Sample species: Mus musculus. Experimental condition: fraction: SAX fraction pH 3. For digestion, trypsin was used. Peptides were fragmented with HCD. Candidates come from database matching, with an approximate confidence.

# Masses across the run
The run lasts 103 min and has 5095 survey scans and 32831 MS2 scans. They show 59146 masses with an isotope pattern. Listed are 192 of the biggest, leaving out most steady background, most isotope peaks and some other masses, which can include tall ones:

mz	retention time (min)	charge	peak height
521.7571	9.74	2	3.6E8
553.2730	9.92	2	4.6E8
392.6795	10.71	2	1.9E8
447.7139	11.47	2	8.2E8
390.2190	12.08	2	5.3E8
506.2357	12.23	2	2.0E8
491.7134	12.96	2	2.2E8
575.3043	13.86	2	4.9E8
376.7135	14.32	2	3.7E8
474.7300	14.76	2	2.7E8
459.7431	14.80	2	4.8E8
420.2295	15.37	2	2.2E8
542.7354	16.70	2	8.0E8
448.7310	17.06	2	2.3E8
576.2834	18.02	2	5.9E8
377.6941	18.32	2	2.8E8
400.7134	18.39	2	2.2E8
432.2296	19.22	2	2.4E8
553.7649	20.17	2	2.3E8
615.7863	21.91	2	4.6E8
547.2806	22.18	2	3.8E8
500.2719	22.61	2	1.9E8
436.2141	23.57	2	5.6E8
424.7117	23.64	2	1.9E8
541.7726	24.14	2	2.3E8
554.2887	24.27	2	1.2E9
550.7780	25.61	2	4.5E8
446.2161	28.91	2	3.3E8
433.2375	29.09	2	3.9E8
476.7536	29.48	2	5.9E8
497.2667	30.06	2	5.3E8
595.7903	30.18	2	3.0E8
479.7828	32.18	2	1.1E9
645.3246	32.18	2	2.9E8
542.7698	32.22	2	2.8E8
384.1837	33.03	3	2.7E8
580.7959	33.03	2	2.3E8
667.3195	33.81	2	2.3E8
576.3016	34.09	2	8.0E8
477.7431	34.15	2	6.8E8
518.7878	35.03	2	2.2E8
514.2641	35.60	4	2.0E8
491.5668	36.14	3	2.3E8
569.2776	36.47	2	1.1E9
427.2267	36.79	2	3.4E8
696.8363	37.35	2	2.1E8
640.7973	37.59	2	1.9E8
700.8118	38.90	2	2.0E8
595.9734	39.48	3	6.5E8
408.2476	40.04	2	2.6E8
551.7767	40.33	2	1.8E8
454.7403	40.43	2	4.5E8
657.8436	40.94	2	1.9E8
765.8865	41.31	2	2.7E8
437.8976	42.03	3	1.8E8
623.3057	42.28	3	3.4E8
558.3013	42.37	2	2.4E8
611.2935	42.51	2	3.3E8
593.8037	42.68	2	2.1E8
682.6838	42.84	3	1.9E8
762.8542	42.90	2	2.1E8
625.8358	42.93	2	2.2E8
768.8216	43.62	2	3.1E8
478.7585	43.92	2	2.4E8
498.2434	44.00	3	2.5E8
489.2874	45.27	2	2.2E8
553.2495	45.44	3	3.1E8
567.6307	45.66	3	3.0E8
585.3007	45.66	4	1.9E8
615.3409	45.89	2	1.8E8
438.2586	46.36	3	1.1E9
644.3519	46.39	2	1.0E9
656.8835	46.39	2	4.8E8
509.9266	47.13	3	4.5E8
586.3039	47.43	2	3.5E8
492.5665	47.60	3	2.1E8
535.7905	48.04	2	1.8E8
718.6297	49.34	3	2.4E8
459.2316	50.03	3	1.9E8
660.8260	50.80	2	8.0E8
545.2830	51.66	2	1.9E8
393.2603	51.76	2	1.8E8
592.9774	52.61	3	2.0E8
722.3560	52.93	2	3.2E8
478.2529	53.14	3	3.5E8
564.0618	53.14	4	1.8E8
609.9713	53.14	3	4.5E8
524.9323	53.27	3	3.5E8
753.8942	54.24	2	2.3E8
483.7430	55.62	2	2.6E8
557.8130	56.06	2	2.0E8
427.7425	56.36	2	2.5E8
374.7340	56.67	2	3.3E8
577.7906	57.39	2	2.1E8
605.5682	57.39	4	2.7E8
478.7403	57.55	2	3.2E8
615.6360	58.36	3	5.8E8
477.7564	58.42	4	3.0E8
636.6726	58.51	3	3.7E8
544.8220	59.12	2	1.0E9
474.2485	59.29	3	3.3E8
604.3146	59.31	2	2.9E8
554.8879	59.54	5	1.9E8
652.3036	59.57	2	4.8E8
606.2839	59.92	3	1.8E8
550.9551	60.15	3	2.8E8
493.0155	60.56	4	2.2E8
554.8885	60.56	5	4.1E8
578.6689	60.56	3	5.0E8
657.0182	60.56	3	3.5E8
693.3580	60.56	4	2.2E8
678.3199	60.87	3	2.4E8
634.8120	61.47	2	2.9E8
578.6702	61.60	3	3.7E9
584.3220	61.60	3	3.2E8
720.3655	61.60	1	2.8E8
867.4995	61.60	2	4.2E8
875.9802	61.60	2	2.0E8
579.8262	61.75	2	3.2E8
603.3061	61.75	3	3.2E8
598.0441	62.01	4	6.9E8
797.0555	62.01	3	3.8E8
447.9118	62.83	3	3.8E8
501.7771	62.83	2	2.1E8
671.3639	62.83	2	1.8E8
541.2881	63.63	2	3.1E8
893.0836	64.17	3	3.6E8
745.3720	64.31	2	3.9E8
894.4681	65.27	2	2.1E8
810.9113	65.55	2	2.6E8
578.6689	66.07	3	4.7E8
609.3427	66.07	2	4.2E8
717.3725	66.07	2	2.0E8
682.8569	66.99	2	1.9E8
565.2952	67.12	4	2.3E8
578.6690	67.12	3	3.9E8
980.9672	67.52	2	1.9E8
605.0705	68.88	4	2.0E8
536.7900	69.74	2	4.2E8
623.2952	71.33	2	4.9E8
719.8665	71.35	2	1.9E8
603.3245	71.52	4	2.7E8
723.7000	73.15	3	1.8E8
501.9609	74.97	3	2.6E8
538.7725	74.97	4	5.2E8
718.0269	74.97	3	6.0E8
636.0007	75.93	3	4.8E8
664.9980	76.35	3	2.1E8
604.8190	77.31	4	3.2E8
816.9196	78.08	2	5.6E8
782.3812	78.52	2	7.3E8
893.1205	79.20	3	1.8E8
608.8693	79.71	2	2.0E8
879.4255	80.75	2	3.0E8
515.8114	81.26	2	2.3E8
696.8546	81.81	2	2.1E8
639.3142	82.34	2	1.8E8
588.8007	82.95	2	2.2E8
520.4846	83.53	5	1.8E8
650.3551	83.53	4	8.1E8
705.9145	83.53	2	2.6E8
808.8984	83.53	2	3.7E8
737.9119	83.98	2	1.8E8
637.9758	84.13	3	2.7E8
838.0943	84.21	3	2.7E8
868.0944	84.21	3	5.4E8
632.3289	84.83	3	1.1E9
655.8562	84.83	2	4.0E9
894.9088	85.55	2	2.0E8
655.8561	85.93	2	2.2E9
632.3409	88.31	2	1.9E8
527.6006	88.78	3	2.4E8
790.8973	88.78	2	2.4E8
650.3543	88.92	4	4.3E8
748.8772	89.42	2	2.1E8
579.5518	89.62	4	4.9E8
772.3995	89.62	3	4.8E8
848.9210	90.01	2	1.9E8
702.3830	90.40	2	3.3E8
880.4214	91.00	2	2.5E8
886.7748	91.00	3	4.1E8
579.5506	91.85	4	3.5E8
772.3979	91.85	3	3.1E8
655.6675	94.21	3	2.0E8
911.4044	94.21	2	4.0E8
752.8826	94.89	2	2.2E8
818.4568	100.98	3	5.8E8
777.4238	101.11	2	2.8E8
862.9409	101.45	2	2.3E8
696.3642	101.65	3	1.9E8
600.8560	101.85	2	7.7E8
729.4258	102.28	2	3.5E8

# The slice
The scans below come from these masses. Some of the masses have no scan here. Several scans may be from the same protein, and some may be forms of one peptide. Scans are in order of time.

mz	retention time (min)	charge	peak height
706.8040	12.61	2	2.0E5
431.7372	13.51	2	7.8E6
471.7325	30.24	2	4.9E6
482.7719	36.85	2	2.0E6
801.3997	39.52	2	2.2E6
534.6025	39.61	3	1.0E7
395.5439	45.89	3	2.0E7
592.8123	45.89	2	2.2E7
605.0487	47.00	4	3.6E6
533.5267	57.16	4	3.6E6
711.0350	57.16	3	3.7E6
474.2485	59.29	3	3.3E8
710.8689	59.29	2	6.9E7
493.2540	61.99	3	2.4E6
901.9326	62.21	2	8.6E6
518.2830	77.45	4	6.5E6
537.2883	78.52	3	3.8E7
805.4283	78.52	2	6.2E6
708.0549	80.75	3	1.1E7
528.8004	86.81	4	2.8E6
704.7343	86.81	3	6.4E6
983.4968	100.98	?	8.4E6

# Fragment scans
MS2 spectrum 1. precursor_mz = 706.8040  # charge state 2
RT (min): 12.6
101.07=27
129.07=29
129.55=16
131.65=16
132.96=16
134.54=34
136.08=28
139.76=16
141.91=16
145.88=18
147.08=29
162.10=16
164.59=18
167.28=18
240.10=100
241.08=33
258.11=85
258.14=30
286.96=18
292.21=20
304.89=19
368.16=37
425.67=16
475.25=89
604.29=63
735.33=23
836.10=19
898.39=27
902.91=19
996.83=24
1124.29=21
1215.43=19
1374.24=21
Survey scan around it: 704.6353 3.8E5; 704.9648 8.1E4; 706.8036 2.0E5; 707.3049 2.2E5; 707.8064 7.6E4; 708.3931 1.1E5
Plausible peptides:
#1 EQQEYMEAQEK (0.99)
Identified fragments: {"b2-18": 240.10, "y4": 475.25, "b2": 258.11, "y5": 604.29, "b3-18": 368.16, "b2-17": 241.08, "y2-18": 258.14, "Y immonium": 136.08, "y7": 898.39, "Q immonium": 101.07, "y6": 735.33}

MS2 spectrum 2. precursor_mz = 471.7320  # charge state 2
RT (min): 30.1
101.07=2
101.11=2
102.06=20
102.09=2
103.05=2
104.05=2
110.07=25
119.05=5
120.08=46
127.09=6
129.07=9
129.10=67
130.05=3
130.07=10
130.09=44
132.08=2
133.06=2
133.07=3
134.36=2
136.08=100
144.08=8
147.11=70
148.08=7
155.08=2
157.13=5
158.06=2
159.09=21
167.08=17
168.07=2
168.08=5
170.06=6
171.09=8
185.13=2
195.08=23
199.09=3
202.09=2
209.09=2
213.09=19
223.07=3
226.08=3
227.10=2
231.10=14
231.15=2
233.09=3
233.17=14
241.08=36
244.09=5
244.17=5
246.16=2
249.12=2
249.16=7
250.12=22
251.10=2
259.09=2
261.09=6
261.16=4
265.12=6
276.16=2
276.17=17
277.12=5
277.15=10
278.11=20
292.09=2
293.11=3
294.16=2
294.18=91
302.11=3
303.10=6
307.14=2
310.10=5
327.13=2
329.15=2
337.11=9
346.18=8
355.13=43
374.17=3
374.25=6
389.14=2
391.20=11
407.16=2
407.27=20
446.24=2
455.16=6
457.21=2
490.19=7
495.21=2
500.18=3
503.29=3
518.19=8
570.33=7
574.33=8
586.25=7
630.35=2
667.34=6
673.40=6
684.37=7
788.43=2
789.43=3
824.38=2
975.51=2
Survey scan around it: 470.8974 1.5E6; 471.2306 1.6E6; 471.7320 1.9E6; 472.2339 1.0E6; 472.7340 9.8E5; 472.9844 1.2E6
Plausible peptides:
#1 EENYIFK (0.99)
Identified fragments: {"Y immonium": 136.08, "y2": 294.18, "y1": 147.11, "y1-18": 129.10, "F immonium": 120.08, "y1-17": 130.09, "b3-18": 355.13, "b2-18": 241.08, "int(NY-28)": 250.12, "a1": 102.06, "y3": 407.27, "int(NY)": 278.11, "y2-18": 276.17, "a2": 231.10, "int(IF-28)": 233.17, "int(NYI)": 391.20, "y2-17": 277.15, "b4-18": 518.19, "y4": 570.33, "y5": 684.37, "y5-17": 667.34, "int(EN)": 244.09, "int(IF)": 261.16, "int(EN-18)": 226.08, "K immonium": 101.11, "b2": 259.09, "int(ENY)": 407.16, "int(ENY-18)": 389.14}

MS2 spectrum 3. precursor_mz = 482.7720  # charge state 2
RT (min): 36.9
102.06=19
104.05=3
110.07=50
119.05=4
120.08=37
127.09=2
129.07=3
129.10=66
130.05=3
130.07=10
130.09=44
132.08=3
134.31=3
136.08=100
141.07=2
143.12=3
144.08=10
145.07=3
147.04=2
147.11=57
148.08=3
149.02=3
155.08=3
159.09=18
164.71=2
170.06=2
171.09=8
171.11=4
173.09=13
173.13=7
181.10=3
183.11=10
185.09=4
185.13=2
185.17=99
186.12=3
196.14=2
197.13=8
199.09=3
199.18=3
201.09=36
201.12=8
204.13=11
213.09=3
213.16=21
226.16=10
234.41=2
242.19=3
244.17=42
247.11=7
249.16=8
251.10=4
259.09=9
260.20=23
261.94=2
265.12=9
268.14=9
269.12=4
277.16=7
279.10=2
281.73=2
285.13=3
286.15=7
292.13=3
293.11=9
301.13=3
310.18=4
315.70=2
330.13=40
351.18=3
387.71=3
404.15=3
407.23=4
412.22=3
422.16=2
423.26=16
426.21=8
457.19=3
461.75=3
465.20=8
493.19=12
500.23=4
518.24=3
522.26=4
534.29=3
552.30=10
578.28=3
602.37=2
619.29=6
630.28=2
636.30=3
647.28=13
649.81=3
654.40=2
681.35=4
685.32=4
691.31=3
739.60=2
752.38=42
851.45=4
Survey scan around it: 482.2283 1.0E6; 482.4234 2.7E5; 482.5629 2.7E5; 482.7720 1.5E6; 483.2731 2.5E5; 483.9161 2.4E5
Plausible peptides:
#1 LVAEEYLK (0.99)
Identified fragments: {"Y immonium": 136.08, "a2": 185.17, "y1-18": 129.10, "y1": 147.11, "y1-17": 130.09, "y6": 752.38, "int(AEE)": 330.13, "y2": 260.20, "b2": 213.16, "E immonium": 102.06, "y3": 423.26, "int(AEEY)": 493.19, "y4": 552.30, "y4-17^2+": 268.14, "y5": 681.35, "y7": 851.45, "y4-18": 534.29, "int(EEY-18)": 404.15, "y2-18": 242.19, "int(EEY)": 422.16}
Apparently also in the isolation window: ERMTELYDYPK, 3+, precursor 482.23. Ions: y2 244.17, b2 286.15, y3 407.23, b4 518.24, y4 522.26, b5 647.28, y5 685.32

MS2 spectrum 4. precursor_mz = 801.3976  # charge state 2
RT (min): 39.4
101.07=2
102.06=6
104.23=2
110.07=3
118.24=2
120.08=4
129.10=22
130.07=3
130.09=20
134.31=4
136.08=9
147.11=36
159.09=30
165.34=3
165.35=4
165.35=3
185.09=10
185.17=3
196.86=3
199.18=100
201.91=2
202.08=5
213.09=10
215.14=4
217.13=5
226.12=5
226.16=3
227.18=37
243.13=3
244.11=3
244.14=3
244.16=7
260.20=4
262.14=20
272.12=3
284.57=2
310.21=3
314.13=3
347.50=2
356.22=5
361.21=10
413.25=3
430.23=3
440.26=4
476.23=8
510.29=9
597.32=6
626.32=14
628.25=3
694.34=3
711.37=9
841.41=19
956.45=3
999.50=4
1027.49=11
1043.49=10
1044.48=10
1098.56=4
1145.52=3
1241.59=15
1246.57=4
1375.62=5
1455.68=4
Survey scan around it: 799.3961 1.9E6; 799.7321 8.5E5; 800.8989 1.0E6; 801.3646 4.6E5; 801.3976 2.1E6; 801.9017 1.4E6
Plausible peptides:
#1 RSPVADSAGWVDVDK (0.99)
Identified fragments: {"y1": 147.11, "W immonium": 159.09, "y1-18": 129.10, "y2": 262.14, "y1-17": 130.09, "b9": 841.41, "b12": 1241.59, "b6": 626.32, "b10": 1027.49, "y3": 361.21, "y4": 476.23, "b14": 1455.68, "b4": 440.26, "a10": 999.50, "y11-17": 1145.52, "b2": 244.14}

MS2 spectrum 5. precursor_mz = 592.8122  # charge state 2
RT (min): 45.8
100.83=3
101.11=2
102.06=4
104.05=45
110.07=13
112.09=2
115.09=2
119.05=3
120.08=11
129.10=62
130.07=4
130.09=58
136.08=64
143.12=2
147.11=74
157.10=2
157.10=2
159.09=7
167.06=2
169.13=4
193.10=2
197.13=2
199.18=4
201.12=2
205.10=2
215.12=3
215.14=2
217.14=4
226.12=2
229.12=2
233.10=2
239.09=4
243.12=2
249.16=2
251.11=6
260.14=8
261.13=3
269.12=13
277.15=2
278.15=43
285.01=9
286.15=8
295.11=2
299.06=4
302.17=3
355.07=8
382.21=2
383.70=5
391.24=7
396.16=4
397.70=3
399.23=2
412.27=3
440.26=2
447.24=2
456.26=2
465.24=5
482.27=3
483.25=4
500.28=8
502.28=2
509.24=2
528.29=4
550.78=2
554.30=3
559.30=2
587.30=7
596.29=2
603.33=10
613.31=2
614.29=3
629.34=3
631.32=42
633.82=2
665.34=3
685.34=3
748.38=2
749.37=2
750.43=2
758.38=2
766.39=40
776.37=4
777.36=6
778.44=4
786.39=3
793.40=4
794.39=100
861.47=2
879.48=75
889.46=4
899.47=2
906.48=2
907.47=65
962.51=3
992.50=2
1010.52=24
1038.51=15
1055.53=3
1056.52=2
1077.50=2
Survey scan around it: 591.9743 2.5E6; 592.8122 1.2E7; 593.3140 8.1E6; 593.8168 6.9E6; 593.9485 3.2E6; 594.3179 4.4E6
Plausible peptides:
#1 ERITMYLMK (0.99)
Identified fragments: {"b6": 794.39, "a7": 879.48, "y1": 147.11, "b7": 907.47, "Y immonium": 136.08, "y1-18": 129.10, "y1-17": 130.09, "M immonium": 104.05, "y2": 278.15, "b5": 631.32, "a6": 766.39, "a8": 1010.52, "b8": 1038.51, "b2-17": 269.12, "a5": 603.33, "b2": 286.15, "y2-18": 260.14, "b4": 500.28, "y3": 391.24, "b6-17": 777.36, "int(TMY)": 396.16, "a1": 102.06, "b7-18": 889.46, "b6-18": 776.37, "b4-17": 483.25, "y8^2+": 528.29, "b4-18": 482.27, "b5-17": 614.29, "y4": 554.30, "y2-17": 261.13, "y6": 786.39, "y5": 685.34, "b6^2+": 397.70, "b3-17": 382.21, "int(YL)": 277.15, "int(TM)": 233.10, "b5-18": 613.31, "y7": 899.47, "int(IT-18)": 197.13, "int(RITM)": 502.28, "R-17 immonium": 112.09, "b3": 399.23, "int(IT)": 215.14, "int(TM-28)": 205.10, "int(MY)": 295.11, "int(ITMY)": 509.24, "int(YL-28)": 249.16, "K immonium": 101.11}

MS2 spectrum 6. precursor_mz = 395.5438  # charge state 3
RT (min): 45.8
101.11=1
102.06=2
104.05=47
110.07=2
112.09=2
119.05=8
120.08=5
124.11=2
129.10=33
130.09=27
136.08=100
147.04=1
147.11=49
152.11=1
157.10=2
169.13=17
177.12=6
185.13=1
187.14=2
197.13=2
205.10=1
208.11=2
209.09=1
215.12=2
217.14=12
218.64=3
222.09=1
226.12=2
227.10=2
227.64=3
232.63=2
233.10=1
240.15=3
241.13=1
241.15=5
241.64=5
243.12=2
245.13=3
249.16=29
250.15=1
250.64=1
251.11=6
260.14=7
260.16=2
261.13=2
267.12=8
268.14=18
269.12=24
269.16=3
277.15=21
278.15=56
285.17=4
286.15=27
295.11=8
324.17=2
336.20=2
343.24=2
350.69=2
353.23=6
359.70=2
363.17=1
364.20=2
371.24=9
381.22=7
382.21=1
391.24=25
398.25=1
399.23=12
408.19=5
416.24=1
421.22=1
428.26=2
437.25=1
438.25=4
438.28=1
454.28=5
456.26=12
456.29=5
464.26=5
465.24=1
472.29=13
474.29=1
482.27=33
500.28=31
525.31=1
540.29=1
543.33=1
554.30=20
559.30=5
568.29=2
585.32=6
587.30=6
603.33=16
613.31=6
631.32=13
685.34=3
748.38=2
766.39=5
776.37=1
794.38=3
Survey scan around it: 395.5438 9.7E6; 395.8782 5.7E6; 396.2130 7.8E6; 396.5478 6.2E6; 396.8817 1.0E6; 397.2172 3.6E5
Same neutral mass as scan 5, at another charge and at about the same time. Recurring here: that scan's b4, b5, b6, y1, y2, y3, y4 and y5.
Plausible peptides:
#1 ERITMYLMK (0.99)
Identified fragments: {"Y immonium": 136.08, "y2": 278.15, "y1": 147.11, "M immonium": 104.05, "y1-18": 129.10, "b4-18": 482.27, "b4": 500.28, "int(YL-28)": 249.16, "b2": 286.15, "y1-17": 130.09, "y3": 391.24, "b2-17": 269.12, "int(YL)": 277.15, "y4": 554.30, "b2-18": 268.14, "a5": 603.33, "a4": 472.29, "b5": 631.32, "int(LM-28)": 217.14, "b3": 399.23, "a3": 371.24, "int(MY-28)": 267.12, "int(MY)": 295.11, "y2-18": 260.14, "b3-18": 381.22, "b5-18": 613.31, "int(MYL)": 408.19, "b4-18^2+": 241.64, "a6": 766.39, "int(LM)": 245.13, "b6": 794.38, "y5": 685.34, "a1": 102.06, "R-17 immonium": 112.09, "y2-17": 261.13, "b3-17": 382.21, "K immonium": 101.11, "int(TM)": 233.10, "int(TM-28)": 205.10, "b6-18": 776.37, "b4^2+": 250.64}

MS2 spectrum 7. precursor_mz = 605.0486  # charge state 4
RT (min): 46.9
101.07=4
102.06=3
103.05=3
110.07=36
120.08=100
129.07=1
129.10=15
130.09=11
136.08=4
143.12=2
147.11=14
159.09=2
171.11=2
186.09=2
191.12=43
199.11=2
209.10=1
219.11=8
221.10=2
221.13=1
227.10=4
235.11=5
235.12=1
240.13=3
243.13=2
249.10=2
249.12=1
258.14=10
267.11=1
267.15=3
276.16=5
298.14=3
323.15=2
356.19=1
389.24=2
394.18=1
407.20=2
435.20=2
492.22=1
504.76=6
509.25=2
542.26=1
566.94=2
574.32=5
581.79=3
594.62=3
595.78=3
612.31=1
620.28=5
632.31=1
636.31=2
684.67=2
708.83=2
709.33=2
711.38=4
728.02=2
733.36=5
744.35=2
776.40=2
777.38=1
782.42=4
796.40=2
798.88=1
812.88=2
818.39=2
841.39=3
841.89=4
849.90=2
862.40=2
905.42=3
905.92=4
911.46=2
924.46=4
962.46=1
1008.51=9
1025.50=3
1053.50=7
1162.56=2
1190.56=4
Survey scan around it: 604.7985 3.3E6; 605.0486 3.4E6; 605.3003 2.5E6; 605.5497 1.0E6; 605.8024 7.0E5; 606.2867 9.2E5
Plausible peptides:
#1 AFFTDRYLQEHPEAHGQIEK as its M+1 isotope (0.99)
Identified fragments: {"F immonium": 120.08, "a2": 191.12, "H immonium": 110.07, "y1-18": 129.10, "y1": 147.11, "y1-17": 130.09, "y2-18": 258.14, "y9": 1008.51, "b2": 219.11, "y9^2+": 504.76, "y18^3+": 733.36, "y2": 276.16, "int(PEAHGQ)": 620.28, "y5": 574.32, "int(PE)": 227.10, "Q immonium": 101.07, "y7": 782.42, "Y immonium": 136.08, "y6": 711.38, "int(PEA)": 298.14, "E immonium": 102.06, "int(PE-28)": 199.11, "int(DRY)": 435.20, "int(GQ)": 186.09, "int(EH-18)": 249.10, "y8": 911.46, "y3": 389.24, "int(IE)": 243.13, "b10^2+": 636.31, "int(HGQ)": 323.15, "int(EH)": 267.11, "int(QEHP)": 492.22, "int(AHGQ)": 394.18, "int(AH)": 209.10, "y15^3+": 612.31, "int(FT-28)": 221.13, "int(FT)": 249.12, "y6^2+": 356.19, "int(HP)": 235.12}

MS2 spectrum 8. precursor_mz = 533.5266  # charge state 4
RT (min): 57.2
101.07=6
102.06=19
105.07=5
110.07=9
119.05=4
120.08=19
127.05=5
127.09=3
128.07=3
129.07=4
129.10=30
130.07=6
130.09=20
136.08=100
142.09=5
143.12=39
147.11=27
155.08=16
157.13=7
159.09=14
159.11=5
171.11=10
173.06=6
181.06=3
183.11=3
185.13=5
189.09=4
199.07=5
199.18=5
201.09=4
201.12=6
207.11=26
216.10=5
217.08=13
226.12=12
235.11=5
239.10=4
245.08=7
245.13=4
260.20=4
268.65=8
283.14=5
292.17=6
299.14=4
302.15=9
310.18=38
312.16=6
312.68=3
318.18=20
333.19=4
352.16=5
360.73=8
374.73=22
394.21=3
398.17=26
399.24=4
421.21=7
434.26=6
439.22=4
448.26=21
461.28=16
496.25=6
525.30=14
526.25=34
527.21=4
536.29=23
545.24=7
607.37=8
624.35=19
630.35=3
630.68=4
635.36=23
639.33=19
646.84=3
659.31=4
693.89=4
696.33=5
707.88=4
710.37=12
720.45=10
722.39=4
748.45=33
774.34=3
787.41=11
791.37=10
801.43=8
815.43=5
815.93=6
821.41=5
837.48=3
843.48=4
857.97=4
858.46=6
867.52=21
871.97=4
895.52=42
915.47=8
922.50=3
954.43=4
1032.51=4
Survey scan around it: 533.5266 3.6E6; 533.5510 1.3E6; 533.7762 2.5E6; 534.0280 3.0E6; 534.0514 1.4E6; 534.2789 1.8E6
Plausible peptides:
#1 RLEHVIFPGAGDEAISEYK (0.99)
Identified fragments: {"Y immonium": 136.08, "b7": 895.52, "y2": 310.18, "y4": 526.25, "b6": 748.45, "y1-18": 129.10, "y1": 147.11, "int(PGAGD)": 398.17, "b5": 635.36, "b4": 536.29, "b6^2+": 374.73, "b7^2+": 448.26, "a7": 867.52, "y1-17": 130.09, "b5^2+": 318.18, "E immonium": 102.06, "F immonium": 120.08, "y5": 639.33, "int(PG)": 155.08, "b9^2+": 525.30, "int(SE)": 217.08, "int(PGA)": 226.12, "y6": 710.37, "a6": 720.45, "H immonium": 110.07, "int(FPG)": 302.15, "a5": 607.37, "b4^2+": 268.65, "int(AI-28)": 157.13, "int(DE)": 245.08, "y3-18": 421.21, "int(GD)": 173.06, "int(IS)": 201.12, "int(GA-28)": 101.07, "y2-18": 292.17, "int(PGAG)": 283.14, "int(AI)": 185.13, "int(SE-18)": 199.07, "y3": 439.22, "int(FP)": 245.13, "int(SE-28)": 189.09, "int(PGAGDE)": 527.21, "int(GA)": 129.07, "int(EA)": 201.09, "b3": 399.24, "int(IS-18)": 183.11, "b12^2+": 646.84, "b2-17^2+": 127.09}

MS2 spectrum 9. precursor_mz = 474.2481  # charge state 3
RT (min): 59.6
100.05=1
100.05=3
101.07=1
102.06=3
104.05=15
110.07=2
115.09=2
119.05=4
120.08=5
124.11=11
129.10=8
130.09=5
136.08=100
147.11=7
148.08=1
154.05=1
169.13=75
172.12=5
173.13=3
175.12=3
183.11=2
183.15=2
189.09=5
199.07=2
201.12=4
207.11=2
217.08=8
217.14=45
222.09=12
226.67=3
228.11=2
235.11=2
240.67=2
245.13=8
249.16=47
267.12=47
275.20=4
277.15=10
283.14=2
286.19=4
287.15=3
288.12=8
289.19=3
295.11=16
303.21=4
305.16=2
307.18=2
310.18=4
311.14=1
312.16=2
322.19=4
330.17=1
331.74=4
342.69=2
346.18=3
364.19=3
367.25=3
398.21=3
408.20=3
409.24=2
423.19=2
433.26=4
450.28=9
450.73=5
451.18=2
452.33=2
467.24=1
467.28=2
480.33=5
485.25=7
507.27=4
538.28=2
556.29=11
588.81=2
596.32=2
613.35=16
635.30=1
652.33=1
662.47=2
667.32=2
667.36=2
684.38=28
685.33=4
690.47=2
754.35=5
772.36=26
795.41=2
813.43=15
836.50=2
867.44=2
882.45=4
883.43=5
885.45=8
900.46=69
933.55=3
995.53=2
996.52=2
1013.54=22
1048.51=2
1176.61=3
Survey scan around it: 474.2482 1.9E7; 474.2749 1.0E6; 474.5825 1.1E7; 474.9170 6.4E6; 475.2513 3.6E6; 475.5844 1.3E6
Plausible peptides:
#1 IMYLSEAYFRK (0.99)
Identified fragments: {"Y immonium": 136.08, "y7": 900.46, "int(YL-28)": 249.16, "int(MY-28)": 267.12, "a2": 217.14, "y5": 684.38, "y8": 1013.54, "y4": 613.35, "int(MY)": 295.11, "y6": 813.43, "M immonium": 104.05, "int(YL)": 277.15, "y3": 450.28, "int(SEA)": 288.12, "y1-18": 129.10, "b2": 245.13, "int(SE)": 217.08, "y1": 147.11, "int(SE-28)": 189.09, "y7-17": 883.43, "y1-17": 130.09, "y7^2+": 450.73, "F immonium": 120.08, "y7-18": 882.45, "y8^2+": 507.27, "int(LS)": 201.12, "y3-17": 433.26, "y2": 303.21, "y2-17": 286.19, "y9": 1176.61, "b3": 408.20, "E immonium": 102.06, "int(LS-28)": 173.13, "int(YLS-18)": 346.18, "y6-18^2+": 398.21, "int(YLS)": 364.19, "y4-17": 596.32, "int(AY-28)": 207.11, "y5^2+": 342.69, "int(LSE-18)": 312.16, "int(YF-28)": 283.14, "y8-17": 996.52, "y5-17": 667.36, "int(AYFR)": 538.28, "y8-18": 995.53, "int(AY)": 235.11, "int(SEAY)": 451.18, "y9^2+": 588.81, "y6-18": 795.41, "int(SE-18)": 199.07, "int(LS-18)": 183.11, "y4^2+": 307.18, "int(YFR)": 467.24, "int(LSE)": 330.17, "int(YF)": 311.14}

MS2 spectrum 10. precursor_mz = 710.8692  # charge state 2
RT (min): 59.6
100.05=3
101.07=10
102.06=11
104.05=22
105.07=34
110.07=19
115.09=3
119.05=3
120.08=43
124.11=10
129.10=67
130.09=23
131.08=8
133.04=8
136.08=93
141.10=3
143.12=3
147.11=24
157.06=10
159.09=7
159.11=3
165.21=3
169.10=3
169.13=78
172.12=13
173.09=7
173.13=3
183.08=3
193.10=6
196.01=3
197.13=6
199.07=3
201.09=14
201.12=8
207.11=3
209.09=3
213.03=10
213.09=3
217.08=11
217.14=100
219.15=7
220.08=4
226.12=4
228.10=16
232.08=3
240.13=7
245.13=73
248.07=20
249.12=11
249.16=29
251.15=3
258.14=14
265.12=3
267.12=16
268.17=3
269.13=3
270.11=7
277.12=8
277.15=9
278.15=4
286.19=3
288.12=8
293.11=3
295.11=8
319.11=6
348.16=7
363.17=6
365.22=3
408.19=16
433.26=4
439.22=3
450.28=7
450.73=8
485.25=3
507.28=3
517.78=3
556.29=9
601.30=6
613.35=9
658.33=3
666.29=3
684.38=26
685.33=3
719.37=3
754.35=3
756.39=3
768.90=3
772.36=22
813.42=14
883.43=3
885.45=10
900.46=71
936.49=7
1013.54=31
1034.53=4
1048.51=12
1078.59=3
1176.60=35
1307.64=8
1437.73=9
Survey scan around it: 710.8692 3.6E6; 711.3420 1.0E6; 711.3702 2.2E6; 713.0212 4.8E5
Same neutral mass as scan 9, at another charge and at about the same time. The peaks in common include that scan's y4, y5, y6, y7, y7^2+, y8, y8^2+ and y9.
Plausible peptides:
#1 IMYLSEAYFRK (0.99)
Identified fragments: {"a2": 217.14, "Y immonium": 136.08, "b2": 245.13, "y7": 900.46, "y1-18": 129.10, "F immonium": 120.08, "y9": 1176.60, "y8": 1013.54, "int(YL-28)": 249.16, "y5": 684.38, "y1": 147.11, "y1-17": 130.09, "M immonium": 104.05, "int(MY-28)": 267.12, "b3": 408.19, "int(EA)": 201.09, "y6": 813.42, "int(SE)": 217.08, "E immonium": 102.06, "y4": 613.35, "int(YL)": 277.15, "y10": 1307.64, "int(SEA)": 288.12, "int(LS)": 201.12, "int(MY)": 295.11, "y7^2+": 450.73, "int(SEA-18)": 270.11, "y3": 450.28, "int(EA-28)": 173.09, "y3-17": 433.26, "int(EA-18)": 183.08, "int(SE-18)": 199.07, "y2-17": 286.19, "int(LS-28)": 173.13, "y7-17": 883.43, "y8^2+": 507.28}
Apparently also in the isolation window: SC[+57.0215]AEFVSGSQLRIQEYEK, 3+, precursor 711.01. Ions: b2 248.07, b3 319.11, y3 439.22, y8 1078.59, y12 1437.73

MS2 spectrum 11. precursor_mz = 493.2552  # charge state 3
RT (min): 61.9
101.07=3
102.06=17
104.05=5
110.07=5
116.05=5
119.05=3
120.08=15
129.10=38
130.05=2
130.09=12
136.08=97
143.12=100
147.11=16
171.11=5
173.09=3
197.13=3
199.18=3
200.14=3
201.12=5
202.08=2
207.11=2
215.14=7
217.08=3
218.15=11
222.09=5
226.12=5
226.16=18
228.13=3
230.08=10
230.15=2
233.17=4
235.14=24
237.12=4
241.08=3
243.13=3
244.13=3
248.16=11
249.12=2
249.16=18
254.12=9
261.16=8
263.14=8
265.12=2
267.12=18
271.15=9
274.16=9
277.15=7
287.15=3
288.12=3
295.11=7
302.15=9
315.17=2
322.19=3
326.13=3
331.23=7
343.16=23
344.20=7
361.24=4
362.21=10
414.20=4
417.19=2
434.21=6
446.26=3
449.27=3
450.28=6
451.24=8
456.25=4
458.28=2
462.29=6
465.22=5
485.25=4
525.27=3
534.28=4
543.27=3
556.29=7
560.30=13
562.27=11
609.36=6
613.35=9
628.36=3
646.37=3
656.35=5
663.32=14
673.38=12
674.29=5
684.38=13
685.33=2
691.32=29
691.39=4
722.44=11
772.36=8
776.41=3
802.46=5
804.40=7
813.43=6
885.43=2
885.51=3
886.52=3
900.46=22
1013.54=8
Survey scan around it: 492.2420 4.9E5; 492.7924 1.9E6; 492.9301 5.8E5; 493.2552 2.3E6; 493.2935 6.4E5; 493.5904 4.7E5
Against scan 10, this peptide measures about 57.02 Da heavier. The peaks in common include that scan's y1, y3, y4, y5, y6, y7 and y8. Shifted by that mass: that scan's b2 to 302.15, b3 to 465.22.
Plausible peptides:
#1 [+57.0215]-IMYLSEAYFRK (0.85)
#2 another sequence or form (0.15)
Identified fragments: {"a1": 143.12, "Y immonium": 136.08, "y1-18": 129.10, "y7": 900.46, "E immonium": 102.06, "y1": 147.11, "F immonium": 120.08, "y5": 684.38, "y1-17": 130.09, "y4": 613.35, "a2": 274.16, "b2": 302.15, "y8": 1013.54, "y6": 813.43, "y3": 450.28, "b3": 465.22, "b1": 171.11, "M immonium": 104.05, "int(SEA)": 288.12}

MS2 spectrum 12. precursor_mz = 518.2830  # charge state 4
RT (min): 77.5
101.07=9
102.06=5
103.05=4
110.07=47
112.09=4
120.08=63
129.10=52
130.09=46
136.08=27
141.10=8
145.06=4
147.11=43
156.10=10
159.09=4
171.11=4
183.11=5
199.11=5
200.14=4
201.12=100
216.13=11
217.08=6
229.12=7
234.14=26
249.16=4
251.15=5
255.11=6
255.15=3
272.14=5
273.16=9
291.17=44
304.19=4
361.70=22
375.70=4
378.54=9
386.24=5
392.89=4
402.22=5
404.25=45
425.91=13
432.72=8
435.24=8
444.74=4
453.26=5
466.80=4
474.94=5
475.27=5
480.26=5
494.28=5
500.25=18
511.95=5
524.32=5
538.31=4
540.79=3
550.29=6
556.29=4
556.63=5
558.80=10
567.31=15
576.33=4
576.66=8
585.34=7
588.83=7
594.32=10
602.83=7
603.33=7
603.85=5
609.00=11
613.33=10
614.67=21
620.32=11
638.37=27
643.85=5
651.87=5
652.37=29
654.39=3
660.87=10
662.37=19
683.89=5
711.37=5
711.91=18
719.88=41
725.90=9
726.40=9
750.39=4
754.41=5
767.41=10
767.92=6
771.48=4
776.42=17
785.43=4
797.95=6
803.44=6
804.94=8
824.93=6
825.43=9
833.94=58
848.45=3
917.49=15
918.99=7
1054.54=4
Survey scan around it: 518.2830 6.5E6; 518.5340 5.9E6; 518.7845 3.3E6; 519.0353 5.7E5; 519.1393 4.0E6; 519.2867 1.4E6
Plausible peptides:
#1 DIDRLHNLRAVFTDLGSK (0.99)
Identified fragments: {"a2": 201.12, "F immonium": 120.08, "b14^2+": 833.94, "y1-18": 129.10, "H immonium": 110.07, "y1-17": 130.09, "y4": 404.25, "y3": 291.17, "y1": 147.11, "b11^2+": 652.37, "y2": 234.14, "y16^3+": 614.67, "b4": 500.25, "b13^2+": 776.42, "b9^2+": 567.31, "y2-18": 216.13, "y6": 620.32, "y12^2+": 660.87, "b9-17^2+": 558.80, "b10-17^2+": 594.32, "b5": 613.33, "b14-17^2+": 825.43, "b12^2+ 13C": 726.40, "b12^2+": 725.90, "b9^3+": 378.54, "y3-18": 273.16, "b7^2+": 432.72, "b11^3+": 435.24, "y15^3+ 13C": 576.66, "b10^2+ 13C": 603.33, "b2": 229.12, "b10^2+": 602.83, "a5": 585.34, "b16^2+": 918.99, "int(TD)": 217.08, "b14-18^2+": 824.93, "b10^3+": 402.22, "b14^3+ 13C": 556.63, "y4-18": 386.24, "y11^2+": 603.85, "b11-17^2+": 643.85, "int(DR)": 272.14, "b8-18^2+": 480.26, "int(LH)": 251.15, "int(AV)": 171.11, "b14^3+": 556.29, "b6": 750.39, "b6^2+": 375.70, "R-17 immonium": 112.09, "y15^3+": 576.33, "int(GS)": 145.06, "y8-18": 848.45}

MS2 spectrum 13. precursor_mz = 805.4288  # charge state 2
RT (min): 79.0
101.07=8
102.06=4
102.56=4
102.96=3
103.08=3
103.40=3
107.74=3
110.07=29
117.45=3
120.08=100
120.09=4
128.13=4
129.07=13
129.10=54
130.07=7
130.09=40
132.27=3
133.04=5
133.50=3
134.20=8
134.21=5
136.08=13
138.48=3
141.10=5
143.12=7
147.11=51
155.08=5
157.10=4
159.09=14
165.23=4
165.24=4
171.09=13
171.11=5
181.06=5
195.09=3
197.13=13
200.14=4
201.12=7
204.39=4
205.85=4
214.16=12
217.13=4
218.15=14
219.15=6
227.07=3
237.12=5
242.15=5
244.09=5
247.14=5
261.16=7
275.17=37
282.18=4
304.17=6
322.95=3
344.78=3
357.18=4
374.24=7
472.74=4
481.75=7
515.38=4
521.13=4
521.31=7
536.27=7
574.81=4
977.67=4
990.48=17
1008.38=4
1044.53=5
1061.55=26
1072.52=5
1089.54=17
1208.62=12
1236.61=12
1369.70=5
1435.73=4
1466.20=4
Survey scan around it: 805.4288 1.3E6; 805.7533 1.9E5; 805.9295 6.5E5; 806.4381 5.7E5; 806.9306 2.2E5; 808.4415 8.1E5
Plausible peptides:
#1 QLGFRDSWVFVGAK (0.99)
Identified fragments: {"F immonium": 120.08, "y1-18": 129.10, "y1": 147.11, "y1-17": 130.09, "y3": 275.17, "a9": 1061.55, "b8": 990.48, "b9": 1089.54, "W immonium": 159.09, "y2": 218.15, "int(GA)": 129.07, "a10": 1208.62, "a2": 214.16, "b10": 1236.61, "a1": 101.07, "y4": 374.24, "int(LG-28)": 143.12, "y2-17": 201.12, "b9-18^2+": 536.27, "y5": 521.31, "int(FVG)": 304.17, "int(VF-28)": 219.15, "int(LG)": 171.11, "b2": 242.15, "int(VF)": 247.14, "b9-17": 1072.52, "int(VG)": 157.10, "y2-18": 200.14}

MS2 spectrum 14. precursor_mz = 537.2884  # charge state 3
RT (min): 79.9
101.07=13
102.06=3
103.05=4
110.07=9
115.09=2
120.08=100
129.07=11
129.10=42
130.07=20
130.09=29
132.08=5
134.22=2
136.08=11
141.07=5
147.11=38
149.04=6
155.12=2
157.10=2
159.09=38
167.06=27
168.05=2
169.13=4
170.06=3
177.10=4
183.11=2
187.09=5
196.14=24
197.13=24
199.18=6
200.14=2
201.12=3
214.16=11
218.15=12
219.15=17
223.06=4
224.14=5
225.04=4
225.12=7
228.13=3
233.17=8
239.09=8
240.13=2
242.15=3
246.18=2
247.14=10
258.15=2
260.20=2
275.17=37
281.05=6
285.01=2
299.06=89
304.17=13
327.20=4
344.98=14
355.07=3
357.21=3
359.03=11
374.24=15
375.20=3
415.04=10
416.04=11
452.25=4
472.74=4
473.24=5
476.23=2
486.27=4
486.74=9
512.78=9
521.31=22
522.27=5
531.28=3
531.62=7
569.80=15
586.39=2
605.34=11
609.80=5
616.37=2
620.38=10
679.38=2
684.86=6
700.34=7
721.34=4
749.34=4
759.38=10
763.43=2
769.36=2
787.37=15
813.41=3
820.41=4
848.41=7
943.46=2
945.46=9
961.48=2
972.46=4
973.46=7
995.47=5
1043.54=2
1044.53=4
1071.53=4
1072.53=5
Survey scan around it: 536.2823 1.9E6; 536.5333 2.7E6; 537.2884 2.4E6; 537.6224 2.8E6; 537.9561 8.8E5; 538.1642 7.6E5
The same neutral mass as scan 13, in a different charge state. The peaks in common include that scan's b2, y1, y2, y3, y4 and y5.
Plausible peptides:
#1 QLGFRDSWVFVGAK (0.99)
Identified fragments: {"F immonium": 120.08, "y1-18": 129.10, "W immonium": 159.09, "y1": 147.11, "y3": 275.17, "y1-17": 130.09, "y5": 521.31, "int(VF-28)": 219.15, "y4": 374.24, "b7-17": 787.37, "int(FVG)": 304.17, "a1": 101.07, "y2": 218.15, "int(GA)": 129.07, "a2": 214.16, "int(VF)": 247.14, "y6": 620.38, "b8-18^2+": 486.74, "b2-17": 225.12, "b8-17": 973.46, "b6-17": 700.34, "y12^2+": 684.86, "b2-18": 224.14, "b9-17": 1072.53, "b10-18^2+": 609.80, "b8-18": 972.46, "b9-18": 1071.53, "int(VGA)": 228.13, "precursor-18^3+": 531.28, "y2-17": 201.12, "b2": 242.15, "y4-17": 357.21, "int(FVGA)": 375.20, "y3-17": 258.15, "int(VG)": 157.10, "y2-18": 200.14, "int(GFRD)": 476.23}

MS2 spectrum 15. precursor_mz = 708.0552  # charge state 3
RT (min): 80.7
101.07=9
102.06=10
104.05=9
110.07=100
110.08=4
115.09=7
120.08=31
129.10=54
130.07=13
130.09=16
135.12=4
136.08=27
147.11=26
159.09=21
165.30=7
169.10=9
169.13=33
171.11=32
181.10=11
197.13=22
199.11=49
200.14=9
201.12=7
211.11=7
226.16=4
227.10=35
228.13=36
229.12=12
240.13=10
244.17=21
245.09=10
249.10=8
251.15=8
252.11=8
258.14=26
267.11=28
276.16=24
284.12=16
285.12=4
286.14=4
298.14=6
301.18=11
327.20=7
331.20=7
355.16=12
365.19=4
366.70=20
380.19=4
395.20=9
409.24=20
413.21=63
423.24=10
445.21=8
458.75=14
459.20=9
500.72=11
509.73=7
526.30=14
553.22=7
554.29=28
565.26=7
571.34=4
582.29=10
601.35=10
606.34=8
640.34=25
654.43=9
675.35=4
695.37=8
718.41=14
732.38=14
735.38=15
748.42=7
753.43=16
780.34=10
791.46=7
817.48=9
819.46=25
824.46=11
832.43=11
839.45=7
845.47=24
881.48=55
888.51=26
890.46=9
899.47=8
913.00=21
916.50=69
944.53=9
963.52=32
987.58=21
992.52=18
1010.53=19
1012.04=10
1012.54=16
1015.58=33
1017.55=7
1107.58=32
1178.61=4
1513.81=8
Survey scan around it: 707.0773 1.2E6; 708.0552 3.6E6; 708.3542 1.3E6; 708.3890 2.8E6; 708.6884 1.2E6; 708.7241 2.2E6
Plausible peptides:
#1 VPTFVRMLAPEGALNIHEK (0.99)
Identified fragments: {"H immonium": 110.07, "y3": 413.21, "y8": 881.48, "y1-18": 129.10, "int(PT)": 199.11, "int(LN)": 228.13, "int(PE)": 227.10, "a2": 169.13, "b9": 1015.58, "y10": 1107.58, "int(PT-28)": 171.11, "y17^2+": 963.52, "F immonium": 120.08, "y10^2+": 554.29, "int(HE)": 267.11, "y1": 147.11, "y2-18": 258.14, "y5": 640.34, "y2": 276.16, "b2": 197.13, "a9": 987.58, "y16^2+": 913.00, "y9": 1010.53, "y9-18": 992.52, "int(PEG)": 284.12, "y1-17": 130.09, "y6": 753.43, "y18^2+ 13C": 1012.54, "y4": 526.30, "int(PTFVRM)": 732.38, "int(APEG)": 355.16, "y7": 824.46, "int(PT-18)": 181.10, "y18^2+": 1012.04, "int(PEGALN)": 582.29, "int(PTFVR)": 601.35, "E immonium": 102.06, "int(LN-28)": 200.14, "b8": 944.53, "M immonium": 104.05, "y3-18": 395.20, "int(AP)": 169.10, "int(HE-18)": 249.10, "int(IH)": 251.15, "y15^2+": 839.45, "int(APE)": 298.14, "int(IHE)": 380.19, "int(NIH)": 365.19, "y11": 1178.61}

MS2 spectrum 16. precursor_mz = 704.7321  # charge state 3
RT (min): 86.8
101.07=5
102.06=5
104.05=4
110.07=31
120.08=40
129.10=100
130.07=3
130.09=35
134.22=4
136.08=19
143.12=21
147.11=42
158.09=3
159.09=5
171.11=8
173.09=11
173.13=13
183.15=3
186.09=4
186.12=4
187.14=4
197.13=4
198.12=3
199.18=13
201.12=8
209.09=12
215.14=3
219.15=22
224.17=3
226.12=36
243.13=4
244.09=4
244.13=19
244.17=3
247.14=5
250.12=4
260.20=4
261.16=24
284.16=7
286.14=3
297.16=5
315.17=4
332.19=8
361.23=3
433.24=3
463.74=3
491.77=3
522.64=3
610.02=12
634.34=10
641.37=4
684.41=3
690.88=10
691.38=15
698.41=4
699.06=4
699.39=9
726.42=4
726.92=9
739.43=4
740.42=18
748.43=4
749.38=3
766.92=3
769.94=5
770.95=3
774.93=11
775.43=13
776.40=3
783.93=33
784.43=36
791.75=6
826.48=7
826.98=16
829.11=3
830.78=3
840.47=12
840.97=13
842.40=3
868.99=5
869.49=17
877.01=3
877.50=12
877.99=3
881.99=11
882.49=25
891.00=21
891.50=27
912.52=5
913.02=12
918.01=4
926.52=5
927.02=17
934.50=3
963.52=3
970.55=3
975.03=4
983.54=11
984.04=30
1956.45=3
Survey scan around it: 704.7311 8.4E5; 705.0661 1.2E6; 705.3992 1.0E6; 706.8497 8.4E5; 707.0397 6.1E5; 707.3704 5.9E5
Plausible peptides:
#1 GLDGARAERVLELVSITANK (0.99)
Identified fragments: {"y1-18": 129.10, "y1": 147.11, "b15^2+ 13C": 784.43, "y1-17": 130.09, "b15^2+": 783.93, "b17^2+ 13C": 891.50, "y2": 261.16, "a2": 143.12, "b17^2+": 891.00, "y2-17": 244.13, "b14^2+": 740.42, "b13^2+ 13C": 691.38, "b16^2+ 13C": 840.97, "b15-18^2+ 13C": 775.43, "b16^2+": 840.47, "b17-18^2+": 881.99, "b15-18^2+": 774.93, "b19^2+": 983.54, "b13^2+": 690.88, "b12^2+": 634.34, "precursor-17^3+ 13C": 699.39, "y3": 332.19, "b2": 171.11, "E immonium": 102.06, "b18^2+": 926.52, "precursor-17^3+": 699.06, "int(DGA)": 244.09, "b18-17^2+": 918.01, "b19-17^2+": 975.03, "y3-17": 315.17, "b9^2+": 463.74, "y16-17^2+": 877.01, "y4": 433.24, "b3": 286.14}

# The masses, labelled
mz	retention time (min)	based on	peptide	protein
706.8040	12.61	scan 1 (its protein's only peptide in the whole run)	EQQEYMEAQEK	Gbp6 (rests on one peptide)
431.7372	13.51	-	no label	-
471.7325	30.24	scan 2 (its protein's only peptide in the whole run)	EENYIFK	Mars2 (rests on one peptide)
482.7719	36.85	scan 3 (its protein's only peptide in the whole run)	LVAEEYLK	Psd3 (rests on one peptide)
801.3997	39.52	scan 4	RSPVADSAGWVDVDK	Sqor
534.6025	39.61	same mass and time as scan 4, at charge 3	RSPVADSAGWVDVDK	Sqor
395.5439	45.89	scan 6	ERITMYLMK	Sqor
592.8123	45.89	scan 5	ERITMYLMK	Sqor
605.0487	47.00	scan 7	AFFTDRYLQEHPEAHGQIEK as its M+1 isotope	Dock1
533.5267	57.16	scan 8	RLEHVIFPGAGDEAISEYK	Dock1
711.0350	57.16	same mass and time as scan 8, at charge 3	RLEHVIFPGAGDEAISEYK	Dock1
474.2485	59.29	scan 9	IMYLSEAYFRK	Sqor
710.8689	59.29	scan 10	IMYLSEAYFRK	Sqor
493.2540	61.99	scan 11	[+57.0215]-IMYLSEAYFRK	Sqor
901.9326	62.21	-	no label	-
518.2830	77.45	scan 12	DIDRLHNLRAVFTDLGSK	Dock1
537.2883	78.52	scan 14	QLGFRDSWVFVGAK	Fam3d
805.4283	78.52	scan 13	QLGFRDSWVFVGAK	Fam3d
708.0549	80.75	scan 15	VPTFVRMLAPEGALNIHEK	Pitpna
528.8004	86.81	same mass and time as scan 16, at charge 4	GLDGARAERVLELVSITANK	Shmt2
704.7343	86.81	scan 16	GLDGARAERVLELVSITANK	Shmt2
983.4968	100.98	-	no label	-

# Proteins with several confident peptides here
- Scans 4, 5, 6, 9, 10 and 11: 3 peptides of Sulfide:quinone oxidoreductase, mitochondrial (Sqor, Q9R112). These scans cover residues 208-218, 306-320 and 410-418 of its 450 residues.
- Scans 7, 8 and 12: 3 peptides of Dedicator of cytokinesis protein 1 (Dock1, Q8BUR4). These scans cover residues 271-288, 461-479 and 1544-1563 of its 1865 residues.